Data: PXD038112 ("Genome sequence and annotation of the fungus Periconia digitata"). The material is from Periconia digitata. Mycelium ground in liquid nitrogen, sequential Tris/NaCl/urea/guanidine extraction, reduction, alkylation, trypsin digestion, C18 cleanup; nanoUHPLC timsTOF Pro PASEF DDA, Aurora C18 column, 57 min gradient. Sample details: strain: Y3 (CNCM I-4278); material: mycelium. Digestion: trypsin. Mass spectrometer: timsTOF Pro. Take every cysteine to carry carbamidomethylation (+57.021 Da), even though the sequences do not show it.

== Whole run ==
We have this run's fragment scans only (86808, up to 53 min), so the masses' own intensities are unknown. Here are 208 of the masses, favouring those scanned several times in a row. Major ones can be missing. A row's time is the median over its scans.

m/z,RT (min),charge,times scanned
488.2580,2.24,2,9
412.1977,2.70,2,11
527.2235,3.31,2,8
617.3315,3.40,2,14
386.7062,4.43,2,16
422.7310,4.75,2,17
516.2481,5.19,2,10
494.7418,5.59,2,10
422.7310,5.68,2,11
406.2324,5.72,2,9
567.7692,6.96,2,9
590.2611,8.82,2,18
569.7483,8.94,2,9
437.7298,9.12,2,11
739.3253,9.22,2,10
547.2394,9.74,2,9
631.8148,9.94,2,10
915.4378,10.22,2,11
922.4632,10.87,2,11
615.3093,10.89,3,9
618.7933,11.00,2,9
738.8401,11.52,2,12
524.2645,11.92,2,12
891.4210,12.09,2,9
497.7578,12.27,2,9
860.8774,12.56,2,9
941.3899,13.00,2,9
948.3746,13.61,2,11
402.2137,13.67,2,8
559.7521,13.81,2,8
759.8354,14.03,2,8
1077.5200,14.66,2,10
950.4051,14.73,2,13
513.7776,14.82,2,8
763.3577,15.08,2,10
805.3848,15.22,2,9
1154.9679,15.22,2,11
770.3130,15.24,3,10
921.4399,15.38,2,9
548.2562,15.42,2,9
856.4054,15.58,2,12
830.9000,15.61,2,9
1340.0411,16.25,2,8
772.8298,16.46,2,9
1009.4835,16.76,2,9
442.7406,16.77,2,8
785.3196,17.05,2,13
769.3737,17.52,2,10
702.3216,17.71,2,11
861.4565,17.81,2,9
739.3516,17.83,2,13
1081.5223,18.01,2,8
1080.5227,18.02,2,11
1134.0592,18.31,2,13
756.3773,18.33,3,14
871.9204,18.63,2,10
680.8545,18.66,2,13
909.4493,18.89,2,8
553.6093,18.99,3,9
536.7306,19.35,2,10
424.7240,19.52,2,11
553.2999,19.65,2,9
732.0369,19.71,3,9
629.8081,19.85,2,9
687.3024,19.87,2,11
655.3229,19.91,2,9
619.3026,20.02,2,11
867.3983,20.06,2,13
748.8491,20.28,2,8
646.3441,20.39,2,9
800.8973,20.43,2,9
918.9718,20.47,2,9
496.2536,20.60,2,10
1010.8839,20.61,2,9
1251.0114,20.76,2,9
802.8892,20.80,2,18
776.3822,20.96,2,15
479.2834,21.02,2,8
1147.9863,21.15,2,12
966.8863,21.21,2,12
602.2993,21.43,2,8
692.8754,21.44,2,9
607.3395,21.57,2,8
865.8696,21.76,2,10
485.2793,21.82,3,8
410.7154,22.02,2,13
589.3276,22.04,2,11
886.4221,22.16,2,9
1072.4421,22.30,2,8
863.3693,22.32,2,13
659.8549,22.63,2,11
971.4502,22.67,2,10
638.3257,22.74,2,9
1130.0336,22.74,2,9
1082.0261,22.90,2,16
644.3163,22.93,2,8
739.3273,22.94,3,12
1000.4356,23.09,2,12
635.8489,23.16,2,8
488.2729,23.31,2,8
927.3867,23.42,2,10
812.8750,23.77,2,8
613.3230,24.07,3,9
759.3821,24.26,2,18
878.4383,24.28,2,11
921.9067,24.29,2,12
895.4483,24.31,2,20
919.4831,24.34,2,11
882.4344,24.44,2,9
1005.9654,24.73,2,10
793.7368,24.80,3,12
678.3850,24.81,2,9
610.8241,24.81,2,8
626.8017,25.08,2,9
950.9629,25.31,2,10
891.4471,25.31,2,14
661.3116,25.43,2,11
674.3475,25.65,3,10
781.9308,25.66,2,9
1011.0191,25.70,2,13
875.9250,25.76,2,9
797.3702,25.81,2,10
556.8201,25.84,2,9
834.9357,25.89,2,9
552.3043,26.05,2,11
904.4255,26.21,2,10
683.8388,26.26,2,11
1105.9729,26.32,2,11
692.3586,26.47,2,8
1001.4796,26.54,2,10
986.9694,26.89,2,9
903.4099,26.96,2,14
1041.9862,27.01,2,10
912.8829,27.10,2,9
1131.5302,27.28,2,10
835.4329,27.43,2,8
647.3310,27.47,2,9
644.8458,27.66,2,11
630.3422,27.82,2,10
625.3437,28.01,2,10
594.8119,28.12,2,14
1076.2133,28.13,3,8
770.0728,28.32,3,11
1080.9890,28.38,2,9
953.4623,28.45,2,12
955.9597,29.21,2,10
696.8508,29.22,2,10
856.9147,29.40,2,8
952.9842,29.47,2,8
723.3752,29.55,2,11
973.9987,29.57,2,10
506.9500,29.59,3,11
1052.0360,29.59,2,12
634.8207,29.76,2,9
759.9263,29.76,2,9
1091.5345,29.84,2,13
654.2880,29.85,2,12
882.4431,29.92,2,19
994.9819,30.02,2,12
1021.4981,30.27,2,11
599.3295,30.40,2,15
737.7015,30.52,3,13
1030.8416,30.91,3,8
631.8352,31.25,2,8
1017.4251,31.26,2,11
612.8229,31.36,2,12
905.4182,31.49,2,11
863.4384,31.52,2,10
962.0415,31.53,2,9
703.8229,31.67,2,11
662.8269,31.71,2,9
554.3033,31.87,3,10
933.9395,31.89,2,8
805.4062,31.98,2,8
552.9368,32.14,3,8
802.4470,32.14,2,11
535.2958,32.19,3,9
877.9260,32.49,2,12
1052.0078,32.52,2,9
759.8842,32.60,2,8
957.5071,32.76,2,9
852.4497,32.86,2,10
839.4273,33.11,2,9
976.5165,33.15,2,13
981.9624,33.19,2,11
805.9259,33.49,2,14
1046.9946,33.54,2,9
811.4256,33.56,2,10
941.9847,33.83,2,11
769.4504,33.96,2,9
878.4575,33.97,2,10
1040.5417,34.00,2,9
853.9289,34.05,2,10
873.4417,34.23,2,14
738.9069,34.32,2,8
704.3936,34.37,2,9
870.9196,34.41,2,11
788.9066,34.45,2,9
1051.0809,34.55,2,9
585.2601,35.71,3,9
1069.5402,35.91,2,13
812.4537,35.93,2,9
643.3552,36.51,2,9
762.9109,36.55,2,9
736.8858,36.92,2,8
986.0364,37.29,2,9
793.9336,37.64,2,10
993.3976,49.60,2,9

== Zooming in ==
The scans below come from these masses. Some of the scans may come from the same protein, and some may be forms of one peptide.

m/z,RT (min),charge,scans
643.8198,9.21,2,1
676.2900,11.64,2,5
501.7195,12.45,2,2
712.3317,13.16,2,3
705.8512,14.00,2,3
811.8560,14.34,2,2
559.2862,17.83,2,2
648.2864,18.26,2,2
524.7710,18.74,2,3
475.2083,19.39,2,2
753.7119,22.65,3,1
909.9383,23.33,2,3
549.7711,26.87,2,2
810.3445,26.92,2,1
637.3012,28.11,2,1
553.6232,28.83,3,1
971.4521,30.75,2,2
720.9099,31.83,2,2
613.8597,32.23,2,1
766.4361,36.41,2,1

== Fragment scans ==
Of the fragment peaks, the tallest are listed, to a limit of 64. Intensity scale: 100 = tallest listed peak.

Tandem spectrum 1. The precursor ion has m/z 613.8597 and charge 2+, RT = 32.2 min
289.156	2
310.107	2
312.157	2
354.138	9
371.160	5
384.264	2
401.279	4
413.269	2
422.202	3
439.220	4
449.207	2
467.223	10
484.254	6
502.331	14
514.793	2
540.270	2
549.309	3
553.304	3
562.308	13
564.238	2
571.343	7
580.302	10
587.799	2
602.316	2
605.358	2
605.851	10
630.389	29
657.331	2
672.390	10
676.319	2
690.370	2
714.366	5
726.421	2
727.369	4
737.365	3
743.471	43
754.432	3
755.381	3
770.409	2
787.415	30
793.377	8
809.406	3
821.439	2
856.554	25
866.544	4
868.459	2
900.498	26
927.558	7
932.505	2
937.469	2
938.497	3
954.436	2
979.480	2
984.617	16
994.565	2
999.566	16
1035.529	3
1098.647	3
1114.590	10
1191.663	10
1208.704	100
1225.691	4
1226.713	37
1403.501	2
Matched peaks: 354.138: b3-NH3; 371.160: b3; 384.264: y3-NH3; 401.279: y3; 467.223: b4-NH3; 484.254: b4; 502.331: y4; 580.302: b5-NH3; 605.358: precursor-NH3^2+; 630.389: y5; 743.471: y6; 809.406: b7-NH3; 856.554: y7; 984.617: y8; 1098.647: y9; 1226.713: precursor
Peptide matches:
  QNQLIQTLLR (confidence 99%)
From: histidine kinase (PDIGIT_LOCUS12871, A0A9W4XQ99)
Apparently also in the isolation window: IDVLDTPDVIK, charge 2, m/z 614.34; its peaks: 571.343: y5; 672.390: y6; 787.415: y7; 900.498: y8; 999.566: y9; 1114.590: y10

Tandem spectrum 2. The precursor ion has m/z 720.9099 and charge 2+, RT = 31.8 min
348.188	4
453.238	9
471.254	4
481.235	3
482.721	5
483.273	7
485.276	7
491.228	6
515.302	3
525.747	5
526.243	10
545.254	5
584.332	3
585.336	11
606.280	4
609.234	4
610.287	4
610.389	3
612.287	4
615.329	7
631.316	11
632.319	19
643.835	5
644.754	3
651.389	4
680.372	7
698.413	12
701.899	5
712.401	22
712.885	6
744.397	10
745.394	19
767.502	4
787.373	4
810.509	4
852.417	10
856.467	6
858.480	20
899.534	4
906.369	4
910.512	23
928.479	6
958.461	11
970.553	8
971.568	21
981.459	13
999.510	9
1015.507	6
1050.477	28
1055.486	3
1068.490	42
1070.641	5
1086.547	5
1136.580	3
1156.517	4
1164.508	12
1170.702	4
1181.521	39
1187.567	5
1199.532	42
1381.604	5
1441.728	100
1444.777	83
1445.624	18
Matched peaks: 453.238: b6-H2O; 471.254: b6; 584.332: b7; 631.316: y5; 712.401: precursor-NH3^2+; 744.397: y6; 810.509: b9; 970.553: y8; 1170.702: y10
Peptide matches:
  AGAATVLLLNEVNR (confidence 90%)
From: Uncharacterized protein (PDIGIT_LOCUS6612, A0A9W4UEJ5)

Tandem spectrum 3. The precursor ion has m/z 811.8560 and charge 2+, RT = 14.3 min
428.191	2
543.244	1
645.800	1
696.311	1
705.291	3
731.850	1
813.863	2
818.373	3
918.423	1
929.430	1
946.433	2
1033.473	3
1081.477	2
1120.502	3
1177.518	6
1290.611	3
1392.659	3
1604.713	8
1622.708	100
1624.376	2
Matched peaks: 428.191: b4-H2O; 645.800: y11^2+; 705.291: y5; 731.850: y13^2+; 818.373: y6; 918.423: b9; 946.433: y7; 1033.473: y8; 1081.477: b10; 1120.502: y9; 1177.518: y10; 1290.611: y11; 1622.708: precursor
Peptide matches:
  CATLGSSQLYDHDR (confidence 99%)
From: histidine kinase (PDIGIT_LOCUS12871, A0A9W4XQ99)

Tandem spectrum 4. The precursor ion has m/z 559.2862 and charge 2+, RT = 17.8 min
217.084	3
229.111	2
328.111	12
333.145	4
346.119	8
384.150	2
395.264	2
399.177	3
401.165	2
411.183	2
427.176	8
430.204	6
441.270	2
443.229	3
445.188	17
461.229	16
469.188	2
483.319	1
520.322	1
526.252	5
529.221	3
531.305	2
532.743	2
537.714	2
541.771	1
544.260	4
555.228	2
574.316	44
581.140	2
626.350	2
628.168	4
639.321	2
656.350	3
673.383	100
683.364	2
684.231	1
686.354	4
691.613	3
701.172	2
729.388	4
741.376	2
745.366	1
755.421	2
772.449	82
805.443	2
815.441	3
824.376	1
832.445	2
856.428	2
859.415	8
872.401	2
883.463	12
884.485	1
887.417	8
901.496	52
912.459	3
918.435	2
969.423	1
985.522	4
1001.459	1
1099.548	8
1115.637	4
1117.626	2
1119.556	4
Matched peaks: 217.084: b2; 328.111: b3-H2O; 346.119: b3; 427.176: b4-H2O; 441.270: internal-EVVL; 443.229: y4-H2O; 445.188: b4; 461.229: y4; 526.252: b5-H2O; 544.260: b5; 574.316: y5; 639.321: b6-H2O; 656.350: y6-NH3; 673.383: y6; 755.421: y7-NH3; 772.449: y7; 856.428: b8; 884.485: y8-NH3; 901.496: y8; 985.522: y9-NH3
Peptide matches:
  DTEVVLQADK (confidence 99%)
From: Protein phosphatase PP2A regulatory subunit B (PDIGIT_LOCUS4579, A0A9W4XK77)

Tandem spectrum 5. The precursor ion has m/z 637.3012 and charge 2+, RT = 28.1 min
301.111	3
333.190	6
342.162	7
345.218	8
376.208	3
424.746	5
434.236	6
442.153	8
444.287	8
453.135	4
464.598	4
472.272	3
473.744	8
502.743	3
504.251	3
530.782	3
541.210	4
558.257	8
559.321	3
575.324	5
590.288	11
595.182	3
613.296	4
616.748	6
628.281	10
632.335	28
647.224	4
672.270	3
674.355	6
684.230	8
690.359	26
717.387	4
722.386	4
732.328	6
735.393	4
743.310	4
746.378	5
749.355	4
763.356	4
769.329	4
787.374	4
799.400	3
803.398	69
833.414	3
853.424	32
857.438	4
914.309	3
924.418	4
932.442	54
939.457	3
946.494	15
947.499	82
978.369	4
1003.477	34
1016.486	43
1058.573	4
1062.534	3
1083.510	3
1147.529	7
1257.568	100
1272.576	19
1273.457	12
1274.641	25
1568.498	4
Matched peaks: 301.111: internal-EGN; 333.190: y2; 342.162: b3; 434.236: y3; 632.335: y5; 746.378: y6; 803.398: y7; 932.442: y8; 1003.477: y9
Peptide matches:
  (ac)-VEAEGNPTTWK (confidence 99%)
From: Protein phosphatase PP2A regulatory subunit B (PDIGIT_LOCUS4579, A0A9W4XK77)

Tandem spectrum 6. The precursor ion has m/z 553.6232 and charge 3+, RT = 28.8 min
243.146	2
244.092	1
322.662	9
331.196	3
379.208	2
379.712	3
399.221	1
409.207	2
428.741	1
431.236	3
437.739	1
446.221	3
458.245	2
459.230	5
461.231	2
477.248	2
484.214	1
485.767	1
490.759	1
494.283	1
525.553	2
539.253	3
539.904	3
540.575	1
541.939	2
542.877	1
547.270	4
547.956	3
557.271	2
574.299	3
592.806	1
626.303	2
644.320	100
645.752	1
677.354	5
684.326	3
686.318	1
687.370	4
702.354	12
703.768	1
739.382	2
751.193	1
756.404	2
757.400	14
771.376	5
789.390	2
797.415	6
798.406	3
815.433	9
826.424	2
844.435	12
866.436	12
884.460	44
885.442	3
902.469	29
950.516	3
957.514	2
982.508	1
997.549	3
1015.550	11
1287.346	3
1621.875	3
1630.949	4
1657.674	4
Matched peaks: 322.662: y6^2+; 331.196: y3; 379.208: y7^2+; 399.221: b7-H2O^2+; 446.221: y4; 458.245: b4-H2O; 459.230: b4-NH3; 547.270: y5; 547.956: precursor-NH3^3+; 626.303: y6-H2O; 644.320: y6; 702.354: b6; 739.382: y7-H2O; 757.400: y7; 797.415: b7-H2O; 798.406: b7-NH3; 815.433: b7; 826.424: y8-H2O; 844.435: y8; 884.460: b8-H2O; 885.442: b8-NH3; 902.469: b8; 957.514: y9; 997.549: b9-H2O; 1015.550: b9
Peptide matches:
  QPHLPELSLPTDSPK (confidence 99%)
From: histidine kinase (PDIGIT_LOCUS12871, A0A9W4XQ99)

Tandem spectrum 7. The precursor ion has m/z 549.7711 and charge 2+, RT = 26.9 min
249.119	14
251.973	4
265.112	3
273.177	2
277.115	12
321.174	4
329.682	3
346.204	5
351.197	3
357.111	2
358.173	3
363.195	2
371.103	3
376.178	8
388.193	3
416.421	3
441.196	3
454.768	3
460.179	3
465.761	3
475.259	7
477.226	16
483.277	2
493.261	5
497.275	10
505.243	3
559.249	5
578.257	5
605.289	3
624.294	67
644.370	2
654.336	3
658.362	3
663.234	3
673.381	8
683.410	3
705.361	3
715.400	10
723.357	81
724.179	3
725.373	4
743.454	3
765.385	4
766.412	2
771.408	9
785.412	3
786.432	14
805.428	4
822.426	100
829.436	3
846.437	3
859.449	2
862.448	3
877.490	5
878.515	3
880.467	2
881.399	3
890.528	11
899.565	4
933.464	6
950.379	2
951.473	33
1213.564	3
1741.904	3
Matched peaks: 249.119: a2; 277.115: b2; 358.173: b3-H2O; 376.178: b3; 475.259: b4; 477.226: y5; 624.294: y6; 705.361: y7-H2O; 723.357: y7; 822.426: y8; 881.399: b8; 933.464: y9-H2O; 951.473: y9
Peptide matches:
  FEVVFSGDAK (confidence 99%)
From: Protein phosphatase PP2A regulatory subunit B (PDIGIT_LOCUS4579, A0A9W4XK77)

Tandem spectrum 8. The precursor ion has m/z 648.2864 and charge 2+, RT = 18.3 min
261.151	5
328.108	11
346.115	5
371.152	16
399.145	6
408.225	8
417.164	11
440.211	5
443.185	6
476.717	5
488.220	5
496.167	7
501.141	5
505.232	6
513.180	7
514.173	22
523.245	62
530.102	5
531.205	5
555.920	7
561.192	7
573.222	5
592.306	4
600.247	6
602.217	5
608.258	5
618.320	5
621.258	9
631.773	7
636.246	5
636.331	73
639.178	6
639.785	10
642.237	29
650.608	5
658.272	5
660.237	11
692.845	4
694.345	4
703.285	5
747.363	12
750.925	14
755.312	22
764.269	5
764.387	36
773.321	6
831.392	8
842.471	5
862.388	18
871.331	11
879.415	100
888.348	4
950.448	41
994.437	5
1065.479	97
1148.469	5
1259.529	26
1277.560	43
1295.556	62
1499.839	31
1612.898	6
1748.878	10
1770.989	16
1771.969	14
Matched peaks: 261.151: y2; 328.108: b3-H2O; 346.115: b3; 399.145: b4-H2O; 408.225: y3; 417.164: b4; 440.211: y7^2+; 505.232: y4-H2O; 514.173: b5-H2O; 523.245: y4; 618.320: y5-H2O; 636.331: y5; 642.237: b6-H2O; 660.237: b6; 747.363: y6-NH3; 755.312: b7-H2O; 764.387: y6; 773.321: b7; 862.388: y7-NH3; 871.331: b8-NH3; 879.415: y7; 888.348: b8; 950.448: y8; 1065.479: y9; 1295.556: precursor
Peptide matches:
  ETDADQIDFNK (confidence 99%)
From: Protein phosphatase PP2A regulatory subunit B (PDIGIT_LOCUS4579, A0A9W4XK77)

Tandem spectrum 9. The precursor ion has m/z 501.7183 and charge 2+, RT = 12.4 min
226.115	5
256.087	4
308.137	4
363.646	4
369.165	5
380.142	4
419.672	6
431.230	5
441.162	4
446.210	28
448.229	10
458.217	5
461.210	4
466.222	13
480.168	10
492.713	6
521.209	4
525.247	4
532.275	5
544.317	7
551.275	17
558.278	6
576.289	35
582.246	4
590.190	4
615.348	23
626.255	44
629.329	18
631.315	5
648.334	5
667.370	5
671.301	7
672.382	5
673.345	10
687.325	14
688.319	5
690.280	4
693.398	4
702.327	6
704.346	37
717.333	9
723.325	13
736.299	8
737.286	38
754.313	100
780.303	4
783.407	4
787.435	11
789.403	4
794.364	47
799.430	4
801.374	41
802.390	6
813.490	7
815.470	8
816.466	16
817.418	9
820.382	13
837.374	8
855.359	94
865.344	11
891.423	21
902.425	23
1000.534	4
Matched peaks: 419.672: y7-NH3^2+; 466.222: y4; 492.713: precursor-H2O^2+; 626.255: y5; 736.299: y6-H2O; 737.286: y6-NH3; 754.313: y6; 855.359: y7
Peptide matches:
  FTQCFGDK (confidence 98%)
From: Protein phosphatase PP2A regulatory subunit B (PDIGIT_LOCUS4579, A0A9W4XK77)

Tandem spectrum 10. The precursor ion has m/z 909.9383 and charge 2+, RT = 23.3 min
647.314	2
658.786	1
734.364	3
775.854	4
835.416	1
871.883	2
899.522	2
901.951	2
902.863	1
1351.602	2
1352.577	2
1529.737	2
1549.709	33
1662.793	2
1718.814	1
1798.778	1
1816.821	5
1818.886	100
Matched peaks: 734.364: y8; 835.416: y9; 1351.602: y14; 1549.709: y16; 1662.793: y17; 1818.886: precursor
Peptide matches:
  VGIPTPMNSSTSPTSASGK (confidence 90%)
From: Protein phosphatase PP2A regulatory subunit B (PDIGIT_LOCUS4579, A0A9W4XK77)

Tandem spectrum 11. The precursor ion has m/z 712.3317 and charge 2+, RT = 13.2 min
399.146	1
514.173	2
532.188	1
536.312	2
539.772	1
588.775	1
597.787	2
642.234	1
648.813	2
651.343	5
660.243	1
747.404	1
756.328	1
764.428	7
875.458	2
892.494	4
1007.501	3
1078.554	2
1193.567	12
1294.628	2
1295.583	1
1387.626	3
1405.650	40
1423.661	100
Relative to scan 8, this peptide measures about 128.09 Da heavier. Recurring here: that scan's b6. Moved by the same mass: that scan's y3 to 536.312 (y4 here), y4 to 651.343 (y5 here), y5 to 764.428 (y6 here), y6 to 892.494 (y7 here), y7 to 1007.501 (y8 here).
Matched peaks: 399.146: b4-H2O; 514.173: b5-H2O; 532.188: b5; 536.312: y4; 539.772: y9^2+; 588.775: y10-NH3^2+; 642.234: b6-H2O; 651.343: y5; 660.243: b6; 747.404: y6-NH3; 764.428: y6; 875.458: y7-NH3; 892.494: y7; 1007.501: y8; 1078.554: y9; 1193.567: y10; 1294.628: y11; 1423.661: precursor
Peptide matches:
  ETDADQIDFNKK (confidence 99%)
From: Protein phosphatase PP2A regulatory subunit B (PDIGIT_LOCUS4579, A0A9W4XK77)

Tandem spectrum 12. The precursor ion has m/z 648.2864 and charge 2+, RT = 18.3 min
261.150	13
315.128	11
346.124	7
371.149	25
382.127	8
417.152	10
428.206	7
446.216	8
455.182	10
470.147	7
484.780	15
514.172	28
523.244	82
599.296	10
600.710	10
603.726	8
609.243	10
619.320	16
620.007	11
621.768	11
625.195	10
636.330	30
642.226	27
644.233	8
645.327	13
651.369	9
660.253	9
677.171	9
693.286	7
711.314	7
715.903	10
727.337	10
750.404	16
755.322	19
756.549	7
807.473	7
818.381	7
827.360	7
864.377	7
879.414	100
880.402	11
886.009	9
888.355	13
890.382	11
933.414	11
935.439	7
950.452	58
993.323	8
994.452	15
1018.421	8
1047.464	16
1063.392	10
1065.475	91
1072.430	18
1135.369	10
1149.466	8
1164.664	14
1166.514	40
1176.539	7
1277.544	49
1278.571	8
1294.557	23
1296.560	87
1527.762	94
Same precursor as scan 8 and at about the same time. The peaks in common include scan 8's b6, b8, y2, y4, y5, y7, y8 and y9.
Matched peaks: 261.150: y2; 315.128: internal-ADQ; 346.124: b3; 417.152: b4; 514.172: b5-H2O; 523.244: y4; 636.330: y5; 642.226: b6-H2O; 660.253: b6; 755.322: b7-H2O; 879.414: y7; 888.355: b8; 933.414: y8-NH3; 950.452: y8; 1047.464: y9-H2O; 1065.475: y9; 1149.466: b10; 1166.514: y10
Peptide matches:
  ETDADQIDFNK (confidence 99%)
From: Protein phosphatase PP2A regulatory subunit B (PDIGIT_LOCUS4579, A0A9W4XK77)

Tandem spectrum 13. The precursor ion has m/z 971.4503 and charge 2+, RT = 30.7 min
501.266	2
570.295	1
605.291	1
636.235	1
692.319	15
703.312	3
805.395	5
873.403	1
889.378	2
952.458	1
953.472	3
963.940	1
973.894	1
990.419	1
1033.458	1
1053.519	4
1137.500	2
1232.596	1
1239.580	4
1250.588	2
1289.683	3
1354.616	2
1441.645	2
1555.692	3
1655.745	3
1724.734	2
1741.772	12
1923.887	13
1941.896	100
Matched peaks: 501.266: b5; 570.295: b6-H2O; 605.291: y5; 692.319: y6; 703.312: b7; 805.395: y7; 889.378: b9; 952.458: y8; 990.419: b10; 1053.519: y9; 1137.500: b11; 1232.596: b12-H2O; 1239.580: y11; 1250.588: b12; 1354.616: y12; 1441.645: y13; 1555.692: y14; 1724.734: y16-NH3; 1741.772: y16; 1941.896: precursor
Peptide matches:
  SISVNSDGETFISSDDLR (confidence 99%)
From: Protein phosphatase PP2A regulatory subunit B (PDIGIT_LOCUS4579, A0A9W4XK77)

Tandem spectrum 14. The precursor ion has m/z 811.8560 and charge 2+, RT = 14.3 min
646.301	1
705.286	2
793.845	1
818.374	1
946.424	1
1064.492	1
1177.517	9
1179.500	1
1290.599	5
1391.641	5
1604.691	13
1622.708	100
The same precursor as scan 3 and at about the same time. Shared peaks include that scan's y5, y6, y7, y10 and y11.
Matched peaks: 705.286: y5; 818.374: y6; 946.424: y7; 1177.517: y10; 1179.500: b11-NH3; 1290.599: y11; 1391.641: y12; 1622.708: precursor
Peptide matches:
  CATLGSSQLYDHDR (confidence 90%)
From: histidine kinase (PDIGIT_LOCUS12871, A0A9W4XQ99)

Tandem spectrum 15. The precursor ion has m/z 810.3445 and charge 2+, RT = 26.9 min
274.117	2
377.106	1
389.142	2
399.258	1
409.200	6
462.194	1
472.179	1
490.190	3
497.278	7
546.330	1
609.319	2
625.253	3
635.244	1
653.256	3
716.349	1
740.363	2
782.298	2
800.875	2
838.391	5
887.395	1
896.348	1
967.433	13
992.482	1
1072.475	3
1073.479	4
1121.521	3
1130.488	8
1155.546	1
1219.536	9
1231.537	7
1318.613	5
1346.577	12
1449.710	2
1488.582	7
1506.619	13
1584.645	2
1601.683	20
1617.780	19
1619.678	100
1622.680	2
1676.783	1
Matched peaks: 274.117: b2; 389.142: b3; 409.200: y3; 472.179: b4-H2O; 490.190: b4; 609.319: y5; 635.244: b5-H2O; 653.256: b5; 782.298: b6; 838.391: y7; 896.348: b7; 967.433: y8; 1130.488: y9; 1231.537: y10; 1346.577: y11; 1488.582: y12-H2O; 1506.619: y12; 1619.678: precursor
Peptide matches:
  LCDTYENDSIFDK (confidence 99%)
From: Protein phosphatase PP2A regulatory subunit B (PDIGIT_LOCUS4579, A0A9W4XK77)
Apparently also in the isolation window: VSLVFGQM(ox)NEPPGAR, charge 2, m/z 809.40; its peaks: 399.258: b4; 497.278: y5; 740.363: y7; 887.395: y8; 992.482: b9; 1072.475: y10; 1121.521: b10; 1219.536: y11; 1318.613: y12

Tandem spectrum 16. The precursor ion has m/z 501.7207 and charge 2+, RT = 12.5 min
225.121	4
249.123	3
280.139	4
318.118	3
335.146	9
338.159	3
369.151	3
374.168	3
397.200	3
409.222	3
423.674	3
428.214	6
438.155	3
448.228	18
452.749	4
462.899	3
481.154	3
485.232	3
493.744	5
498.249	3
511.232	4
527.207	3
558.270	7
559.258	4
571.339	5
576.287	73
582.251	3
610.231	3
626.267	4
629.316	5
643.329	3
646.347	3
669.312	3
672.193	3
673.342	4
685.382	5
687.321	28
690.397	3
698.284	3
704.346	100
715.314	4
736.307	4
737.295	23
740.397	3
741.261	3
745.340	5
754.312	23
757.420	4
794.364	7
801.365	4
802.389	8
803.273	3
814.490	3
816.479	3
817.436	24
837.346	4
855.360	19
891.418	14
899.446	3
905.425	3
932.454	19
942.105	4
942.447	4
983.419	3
Same precursor as scan 9 and at about the same time. Shared peaks include scan 9's y5, y6 and y7.
Matched peaks: 249.123: b2; 369.151: y6-NH3^2+; 448.228: y4-H2O; 626.267: y5; 736.307: y6-H2O; 737.295: y6-NH3; 754.312: y6; 837.346: y7-H2O; 855.360: y7
Peptide matches:
  FTQCFGDK (confidence 90%)
From: Protein phosphatase PP2A regulatory subunit B (PDIGIT_LOCUS4579, A0A9W4XK77)

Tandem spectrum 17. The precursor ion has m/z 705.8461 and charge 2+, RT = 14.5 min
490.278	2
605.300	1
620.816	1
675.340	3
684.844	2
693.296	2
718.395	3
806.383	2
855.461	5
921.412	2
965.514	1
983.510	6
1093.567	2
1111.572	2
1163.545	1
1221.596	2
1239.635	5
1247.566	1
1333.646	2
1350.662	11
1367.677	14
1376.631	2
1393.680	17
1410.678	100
Matched peaks: no assignments
Peptide matches: unidentified

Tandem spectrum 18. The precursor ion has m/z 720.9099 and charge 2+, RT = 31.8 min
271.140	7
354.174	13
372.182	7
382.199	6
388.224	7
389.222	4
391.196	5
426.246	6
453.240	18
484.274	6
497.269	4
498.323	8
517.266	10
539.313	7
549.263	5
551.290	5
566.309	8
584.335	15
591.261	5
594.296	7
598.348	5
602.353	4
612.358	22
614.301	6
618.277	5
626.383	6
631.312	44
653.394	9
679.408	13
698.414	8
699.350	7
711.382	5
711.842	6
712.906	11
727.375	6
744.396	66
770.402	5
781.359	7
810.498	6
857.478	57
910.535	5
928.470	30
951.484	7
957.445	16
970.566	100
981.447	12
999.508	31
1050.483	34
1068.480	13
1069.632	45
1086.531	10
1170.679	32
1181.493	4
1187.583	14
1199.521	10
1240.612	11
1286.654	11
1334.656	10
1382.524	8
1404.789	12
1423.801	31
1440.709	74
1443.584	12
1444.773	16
The same precursor as scan 2 and at about the same time. Shared peaks include scan 2's b7, b9, y5, y6, y8 and y10.
Matched peaks: 271.140: b4; 354.174: b5-H2O; 372.182: b5; 388.224: y3; 453.240: b6-H2O; 517.266: y4; 584.335: b7; 612.358: y11-H2O^2+; 631.312: y5; 679.408: b8-H2O; 727.375: y6-NH3; 744.396: y6; 810.498: b9; 857.478: y7; 970.566: y8; 1069.632: y9; 1170.679: y10
Peptide matches:
  AGAATVLLLNEVNR (confidence 99%)
From: Uncharacterized protein (PDIGIT_LOCUS6612, A0A9W4UEJ5)
Apparently also in the isolation window: GVVTSAASFAELYK, charge 2, m/z 721.88; its peaks: 770.402: y6; 928.470: y8; 999.508: y9; 1187.583: y11; 1286.654: y12

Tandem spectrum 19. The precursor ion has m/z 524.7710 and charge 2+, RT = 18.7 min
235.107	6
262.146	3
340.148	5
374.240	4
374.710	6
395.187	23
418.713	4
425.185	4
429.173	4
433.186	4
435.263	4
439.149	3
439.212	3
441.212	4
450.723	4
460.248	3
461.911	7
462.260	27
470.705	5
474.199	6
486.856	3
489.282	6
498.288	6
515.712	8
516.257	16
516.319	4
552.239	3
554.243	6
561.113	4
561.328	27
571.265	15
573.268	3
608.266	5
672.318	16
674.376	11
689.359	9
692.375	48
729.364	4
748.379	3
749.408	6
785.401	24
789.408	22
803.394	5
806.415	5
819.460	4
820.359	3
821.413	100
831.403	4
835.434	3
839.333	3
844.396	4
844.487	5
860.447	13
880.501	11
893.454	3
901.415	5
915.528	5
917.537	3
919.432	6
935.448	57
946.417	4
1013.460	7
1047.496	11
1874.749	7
Matched peaks: 340.148: b3-NH3; 462.260: y4; 474.199: internal-NEMV; 516.257: precursor-NH3^2+; 561.328: y5; 692.375: y6; 803.394: y7-H2O; 821.413: y7; 935.448: y8
Peptide matches:
  INEMVSSLR (confidence 99%)
From: histidine kinase (PDIGIT_LOCUS12871, A0A9W4XQ99)

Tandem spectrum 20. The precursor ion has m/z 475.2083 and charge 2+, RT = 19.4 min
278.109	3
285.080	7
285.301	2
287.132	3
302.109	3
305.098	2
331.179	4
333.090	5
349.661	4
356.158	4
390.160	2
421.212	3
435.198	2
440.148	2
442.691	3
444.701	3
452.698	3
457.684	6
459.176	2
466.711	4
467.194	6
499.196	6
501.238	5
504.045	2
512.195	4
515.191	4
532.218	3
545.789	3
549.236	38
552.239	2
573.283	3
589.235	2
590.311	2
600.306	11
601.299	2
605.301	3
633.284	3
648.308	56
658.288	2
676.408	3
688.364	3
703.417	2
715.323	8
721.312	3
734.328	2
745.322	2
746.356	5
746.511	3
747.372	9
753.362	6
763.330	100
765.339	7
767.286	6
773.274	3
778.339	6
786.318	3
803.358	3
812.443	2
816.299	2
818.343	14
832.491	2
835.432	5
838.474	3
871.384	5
Matched peaks: 287.132: y2-NH3; 302.109: b2; 435.198: y3; 532.218: y4-NH3; 549.236: y4; 648.308: y5; 745.322: y6-H2O; 763.330: y6
Peptide matches:
  WDVNMER (confidence 95%)
From: Protein phosphatase PP2A regulatory subunit B (PDIGIT_LOCUS4579, A0A9W4XK77)

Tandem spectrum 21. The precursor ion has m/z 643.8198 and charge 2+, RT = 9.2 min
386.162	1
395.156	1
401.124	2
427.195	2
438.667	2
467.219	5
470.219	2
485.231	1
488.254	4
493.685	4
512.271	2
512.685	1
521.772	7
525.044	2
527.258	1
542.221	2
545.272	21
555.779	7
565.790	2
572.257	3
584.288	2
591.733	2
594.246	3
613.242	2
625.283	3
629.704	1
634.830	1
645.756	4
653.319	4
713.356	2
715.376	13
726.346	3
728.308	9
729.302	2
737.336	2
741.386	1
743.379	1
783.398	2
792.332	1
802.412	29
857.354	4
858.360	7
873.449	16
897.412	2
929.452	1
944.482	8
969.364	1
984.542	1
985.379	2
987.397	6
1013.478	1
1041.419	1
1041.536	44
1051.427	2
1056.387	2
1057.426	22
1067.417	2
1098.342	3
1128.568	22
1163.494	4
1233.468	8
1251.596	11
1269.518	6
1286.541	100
Matched peaks: 467.219: b6-H2O; 485.231: b6; 488.254: y4; 512.271: y11-H2O^2+; 545.272: y5; 555.779: y12-H2O^2+; 572.257: b7; 625.283: b8-H2O; 715.376: y7; 802.412: y8; 873.449: y9; 944.482: y10; 1041.536: y11; 1128.568: y12
Peptide matches:
  ASSPAASAVGQGQR (confidence 99%)
From: Protein phosphatase PP2A regulatory subunit B (PDIGIT_LOCUS4579, A0A9W4XK77)

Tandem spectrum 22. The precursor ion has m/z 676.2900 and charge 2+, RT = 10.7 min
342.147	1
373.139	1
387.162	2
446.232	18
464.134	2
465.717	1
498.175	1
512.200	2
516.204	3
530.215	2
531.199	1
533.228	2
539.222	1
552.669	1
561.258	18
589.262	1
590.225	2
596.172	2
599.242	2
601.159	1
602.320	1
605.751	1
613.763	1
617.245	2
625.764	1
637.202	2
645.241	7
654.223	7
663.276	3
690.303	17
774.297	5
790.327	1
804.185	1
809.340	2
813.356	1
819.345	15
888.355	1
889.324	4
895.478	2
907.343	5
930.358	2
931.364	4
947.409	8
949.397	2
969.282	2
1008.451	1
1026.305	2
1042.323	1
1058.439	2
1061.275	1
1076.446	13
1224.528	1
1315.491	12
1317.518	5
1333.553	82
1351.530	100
Matched peaks: 387.162: b3-H2O; 446.232: y4; 516.204: b4-NH3; 530.215: y9-NH3^2+; 533.228: b4; 561.258: y5; 645.241: b5-NH3; 690.303: y6; 774.297: b6-NH3; 819.345: y7; 889.324: b7-NH3; 947.409: y8; 1058.439: y9-H2O; 1076.446: y9
Peptide matches:
  QFEQEEDPSSR (confidence 99%)
From: Protein phosphatase PP2A regulatory subunit B (PDIGIT_LOCUS4579, A0A9W4XK77)

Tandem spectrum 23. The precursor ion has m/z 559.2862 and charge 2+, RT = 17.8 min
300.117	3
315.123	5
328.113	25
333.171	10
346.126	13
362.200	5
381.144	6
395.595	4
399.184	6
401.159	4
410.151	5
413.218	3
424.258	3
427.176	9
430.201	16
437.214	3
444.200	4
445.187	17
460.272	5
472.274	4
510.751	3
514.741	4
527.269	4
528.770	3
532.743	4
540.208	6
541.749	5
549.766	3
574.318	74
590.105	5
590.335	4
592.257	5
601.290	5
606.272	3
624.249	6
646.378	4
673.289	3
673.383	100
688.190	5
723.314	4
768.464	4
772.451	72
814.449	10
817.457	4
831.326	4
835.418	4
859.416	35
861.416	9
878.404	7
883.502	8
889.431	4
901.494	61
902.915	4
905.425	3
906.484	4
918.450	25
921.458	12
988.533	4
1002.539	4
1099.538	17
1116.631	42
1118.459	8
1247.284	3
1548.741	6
Same precursor as scan 4 and at about the same time. The peaks in common include that scan's b3, b4, y5, y6, y7 and y8.
Matched peaks: 328.113: b3-H2O; 333.171: y3; 346.126: b3; 427.176: b4-H2O; 444.200: y4-NH3; 445.187: b4; 574.318: y5; 673.383: y6; 772.451: y7; 901.494: y8; 1002.539: y9
Peptide matches:
  DTEVVLQADK (confidence 99%)
From: Protein phosphatase PP2A regulatory subunit B (PDIGIT_LOCUS4579, A0A9W4XK77)

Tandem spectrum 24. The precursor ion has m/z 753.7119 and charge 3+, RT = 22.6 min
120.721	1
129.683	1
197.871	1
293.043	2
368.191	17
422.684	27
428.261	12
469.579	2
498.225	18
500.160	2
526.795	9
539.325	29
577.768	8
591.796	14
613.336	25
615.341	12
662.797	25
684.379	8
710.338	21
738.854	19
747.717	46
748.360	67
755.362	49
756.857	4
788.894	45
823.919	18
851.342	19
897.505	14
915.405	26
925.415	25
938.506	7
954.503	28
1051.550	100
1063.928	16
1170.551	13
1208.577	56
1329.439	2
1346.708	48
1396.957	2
Matched peaks: 368.191: internal-PGGGV; 428.261: y4; 613.336: y7; 684.379: y8; 710.338: b14^2+; 738.854: b15^2+; 747.717: precursor-H2O^3+; 823.919: b17^2+; 897.505: y11; 954.503: y12; 1051.550: y13; 1208.577: b11
Peptide matches:
  VAENNLSHELTPGGGVAGAGGPVR (confidence 90%)
From: Protein phosphatase PP2A regulatory subunit B (PDIGIT_LOCUS4579, A0A9W4XK77)

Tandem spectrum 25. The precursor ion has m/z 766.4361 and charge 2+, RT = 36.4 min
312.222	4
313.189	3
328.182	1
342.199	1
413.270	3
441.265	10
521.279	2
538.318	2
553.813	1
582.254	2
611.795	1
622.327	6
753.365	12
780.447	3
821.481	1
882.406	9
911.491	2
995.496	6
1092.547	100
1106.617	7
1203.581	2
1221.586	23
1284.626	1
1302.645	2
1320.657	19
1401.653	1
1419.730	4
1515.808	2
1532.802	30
Matched peaks: 313.189: b3; 553.813: y11^2+; 821.481: y8; 1106.617: y11
Peptide matches:
  VNVLPSTPVIALTAH (confidence 60%)
From: histidine kinase (PDIGIT_LOCUS12871, A0A9W4XQ99), if the peptide is right

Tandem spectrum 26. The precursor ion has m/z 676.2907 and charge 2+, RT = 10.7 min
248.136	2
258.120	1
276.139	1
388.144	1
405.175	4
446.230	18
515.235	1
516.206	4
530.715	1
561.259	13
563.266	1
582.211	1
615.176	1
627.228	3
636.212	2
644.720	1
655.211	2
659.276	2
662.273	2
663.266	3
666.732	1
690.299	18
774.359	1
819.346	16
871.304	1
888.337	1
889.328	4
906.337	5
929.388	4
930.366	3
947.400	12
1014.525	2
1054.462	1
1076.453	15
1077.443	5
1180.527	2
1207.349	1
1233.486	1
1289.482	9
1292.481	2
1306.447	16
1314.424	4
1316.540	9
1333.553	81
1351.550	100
Same precursor as scan 22 and at about the same time. Recurring here: that scan's y4, y5, y6, y7, y8 and y9.
Matched peaks: 248.136: a2; 258.120: b2-H2O; 276.139: b2; 388.144: b3-NH3; 405.175: b3; 446.230: y4; 516.206: b4-NH3; 561.259: y5; 662.273: b5; 690.299: y6; 819.346: y7; 888.337: b7-H2O; 889.328: b7-NH3; 906.337: b7; 929.388: y8-H2O; 930.366: y8-NH3; 947.400: y8; 1076.453: y9
Peptide matches:
  QFEQEEDPSSR (confidence 99%)
From: Protein phosphatase PP2A regulatory subunit B (PDIGIT_LOCUS4579, A0A9W4XK77)

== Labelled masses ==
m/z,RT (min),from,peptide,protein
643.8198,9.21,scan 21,ASSPAASAVGQGQR,Protein phosphatase PP2A regulatory subunit B (A0A9W4XK77)
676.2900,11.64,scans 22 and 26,QFEQEEDPSSR,Protein phosphatase PP2A regulatory subunit B (A0A9W4XK77)
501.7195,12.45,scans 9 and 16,FTQCFGDK,Protein phosphatase PP2A regulatory subunit B (A0A9W4XK77)
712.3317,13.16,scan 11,ETDADQIDFNKK,Protein phosphatase PP2A regulatory subunit B (A0A9W4XK77)
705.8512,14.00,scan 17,no label,-
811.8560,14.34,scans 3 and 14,CATLGSSQLYDHDR,histidine kinase (A0A9W4XQ99)
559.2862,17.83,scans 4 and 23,DTEVVLQADK,Protein phosphatase PP2A regulatory subunit B (A0A9W4XK77)
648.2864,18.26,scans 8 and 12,ETDADQIDFNK,Protein phosphatase PP2A regulatory subunit B (A0A9W4XK77)
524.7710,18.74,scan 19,INEMVSSLR,histidine kinase (A0A9W4XQ99)
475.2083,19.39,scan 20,WDVNMER,Protein phosphatase PP2A regulatory subunit B (A0A9W4XK77)
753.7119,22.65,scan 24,VAENNLSHELTPGGGVAGAGGPVR,Protein phosphatase PP2A regulatory subunit B (A0A9W4XK77)
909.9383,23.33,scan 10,VGIPTPMNSSTSPTSASGK,Protein phosphatase PP2A regulatory subunit B (A0A9W4XK77)
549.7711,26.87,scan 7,FEVVFSGDAK,Protein phosphatase PP2A regulatory subunit B (A0A9W4XK77)
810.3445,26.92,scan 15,LCDTYENDSIFDK,Protein phosphatase PP2A regulatory subunit B (A0A9W4XK77)
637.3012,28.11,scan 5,(ac)-VEAEGNPTTWK,Protein phosphatase PP2A regulatory subunit B (A0A9W4XK77)
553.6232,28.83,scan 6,QPHLPELSLPTDSPK,histidine kinase (A0A9W4XQ99)
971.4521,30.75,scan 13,SISVNSDGETFISSDDLR,Protein phosphatase PP2A regulatory subunit B (A0A9W4XK77)
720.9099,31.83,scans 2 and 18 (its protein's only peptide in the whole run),AGAATVLLLNEVNR,Uncharacterized protein (A0A9W4UEJ5) (rests on one peptide)
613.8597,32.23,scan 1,QNQLIQTLLR,histidine kinase (A0A9W4XQ99)
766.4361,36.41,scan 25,VNVLPSTPVIALTAH (uncertain),"histidine kinase (A0A9W4XQ99), if the peptide is right"

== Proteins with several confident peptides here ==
- Scans 1, 3, 6, 14 and 19: 4 peptides of histidine kinase (PDIGIT_LOCUS12871, A0A9W4XQ99). These scans cover residues 710-718 and 1224-1262 of its 1334 residues. Scan 25 may belong here too.
- Scans 4, 5, 7, 8, 9, 10, 11, 12, 13, 15, 16, 20, 21, 22, 23, 24 and 26: 13 peptides of Protein phosphatase PP2A regulatory subunit B (PDIGIT_LOCUS4579, A0A9W4XK77). These scans cover residues 2-20, 128-151, 193-210, 279-289, 322-328, 344-366, 387-396, 404-422, 428-441 and 445-456 of its 483 residues.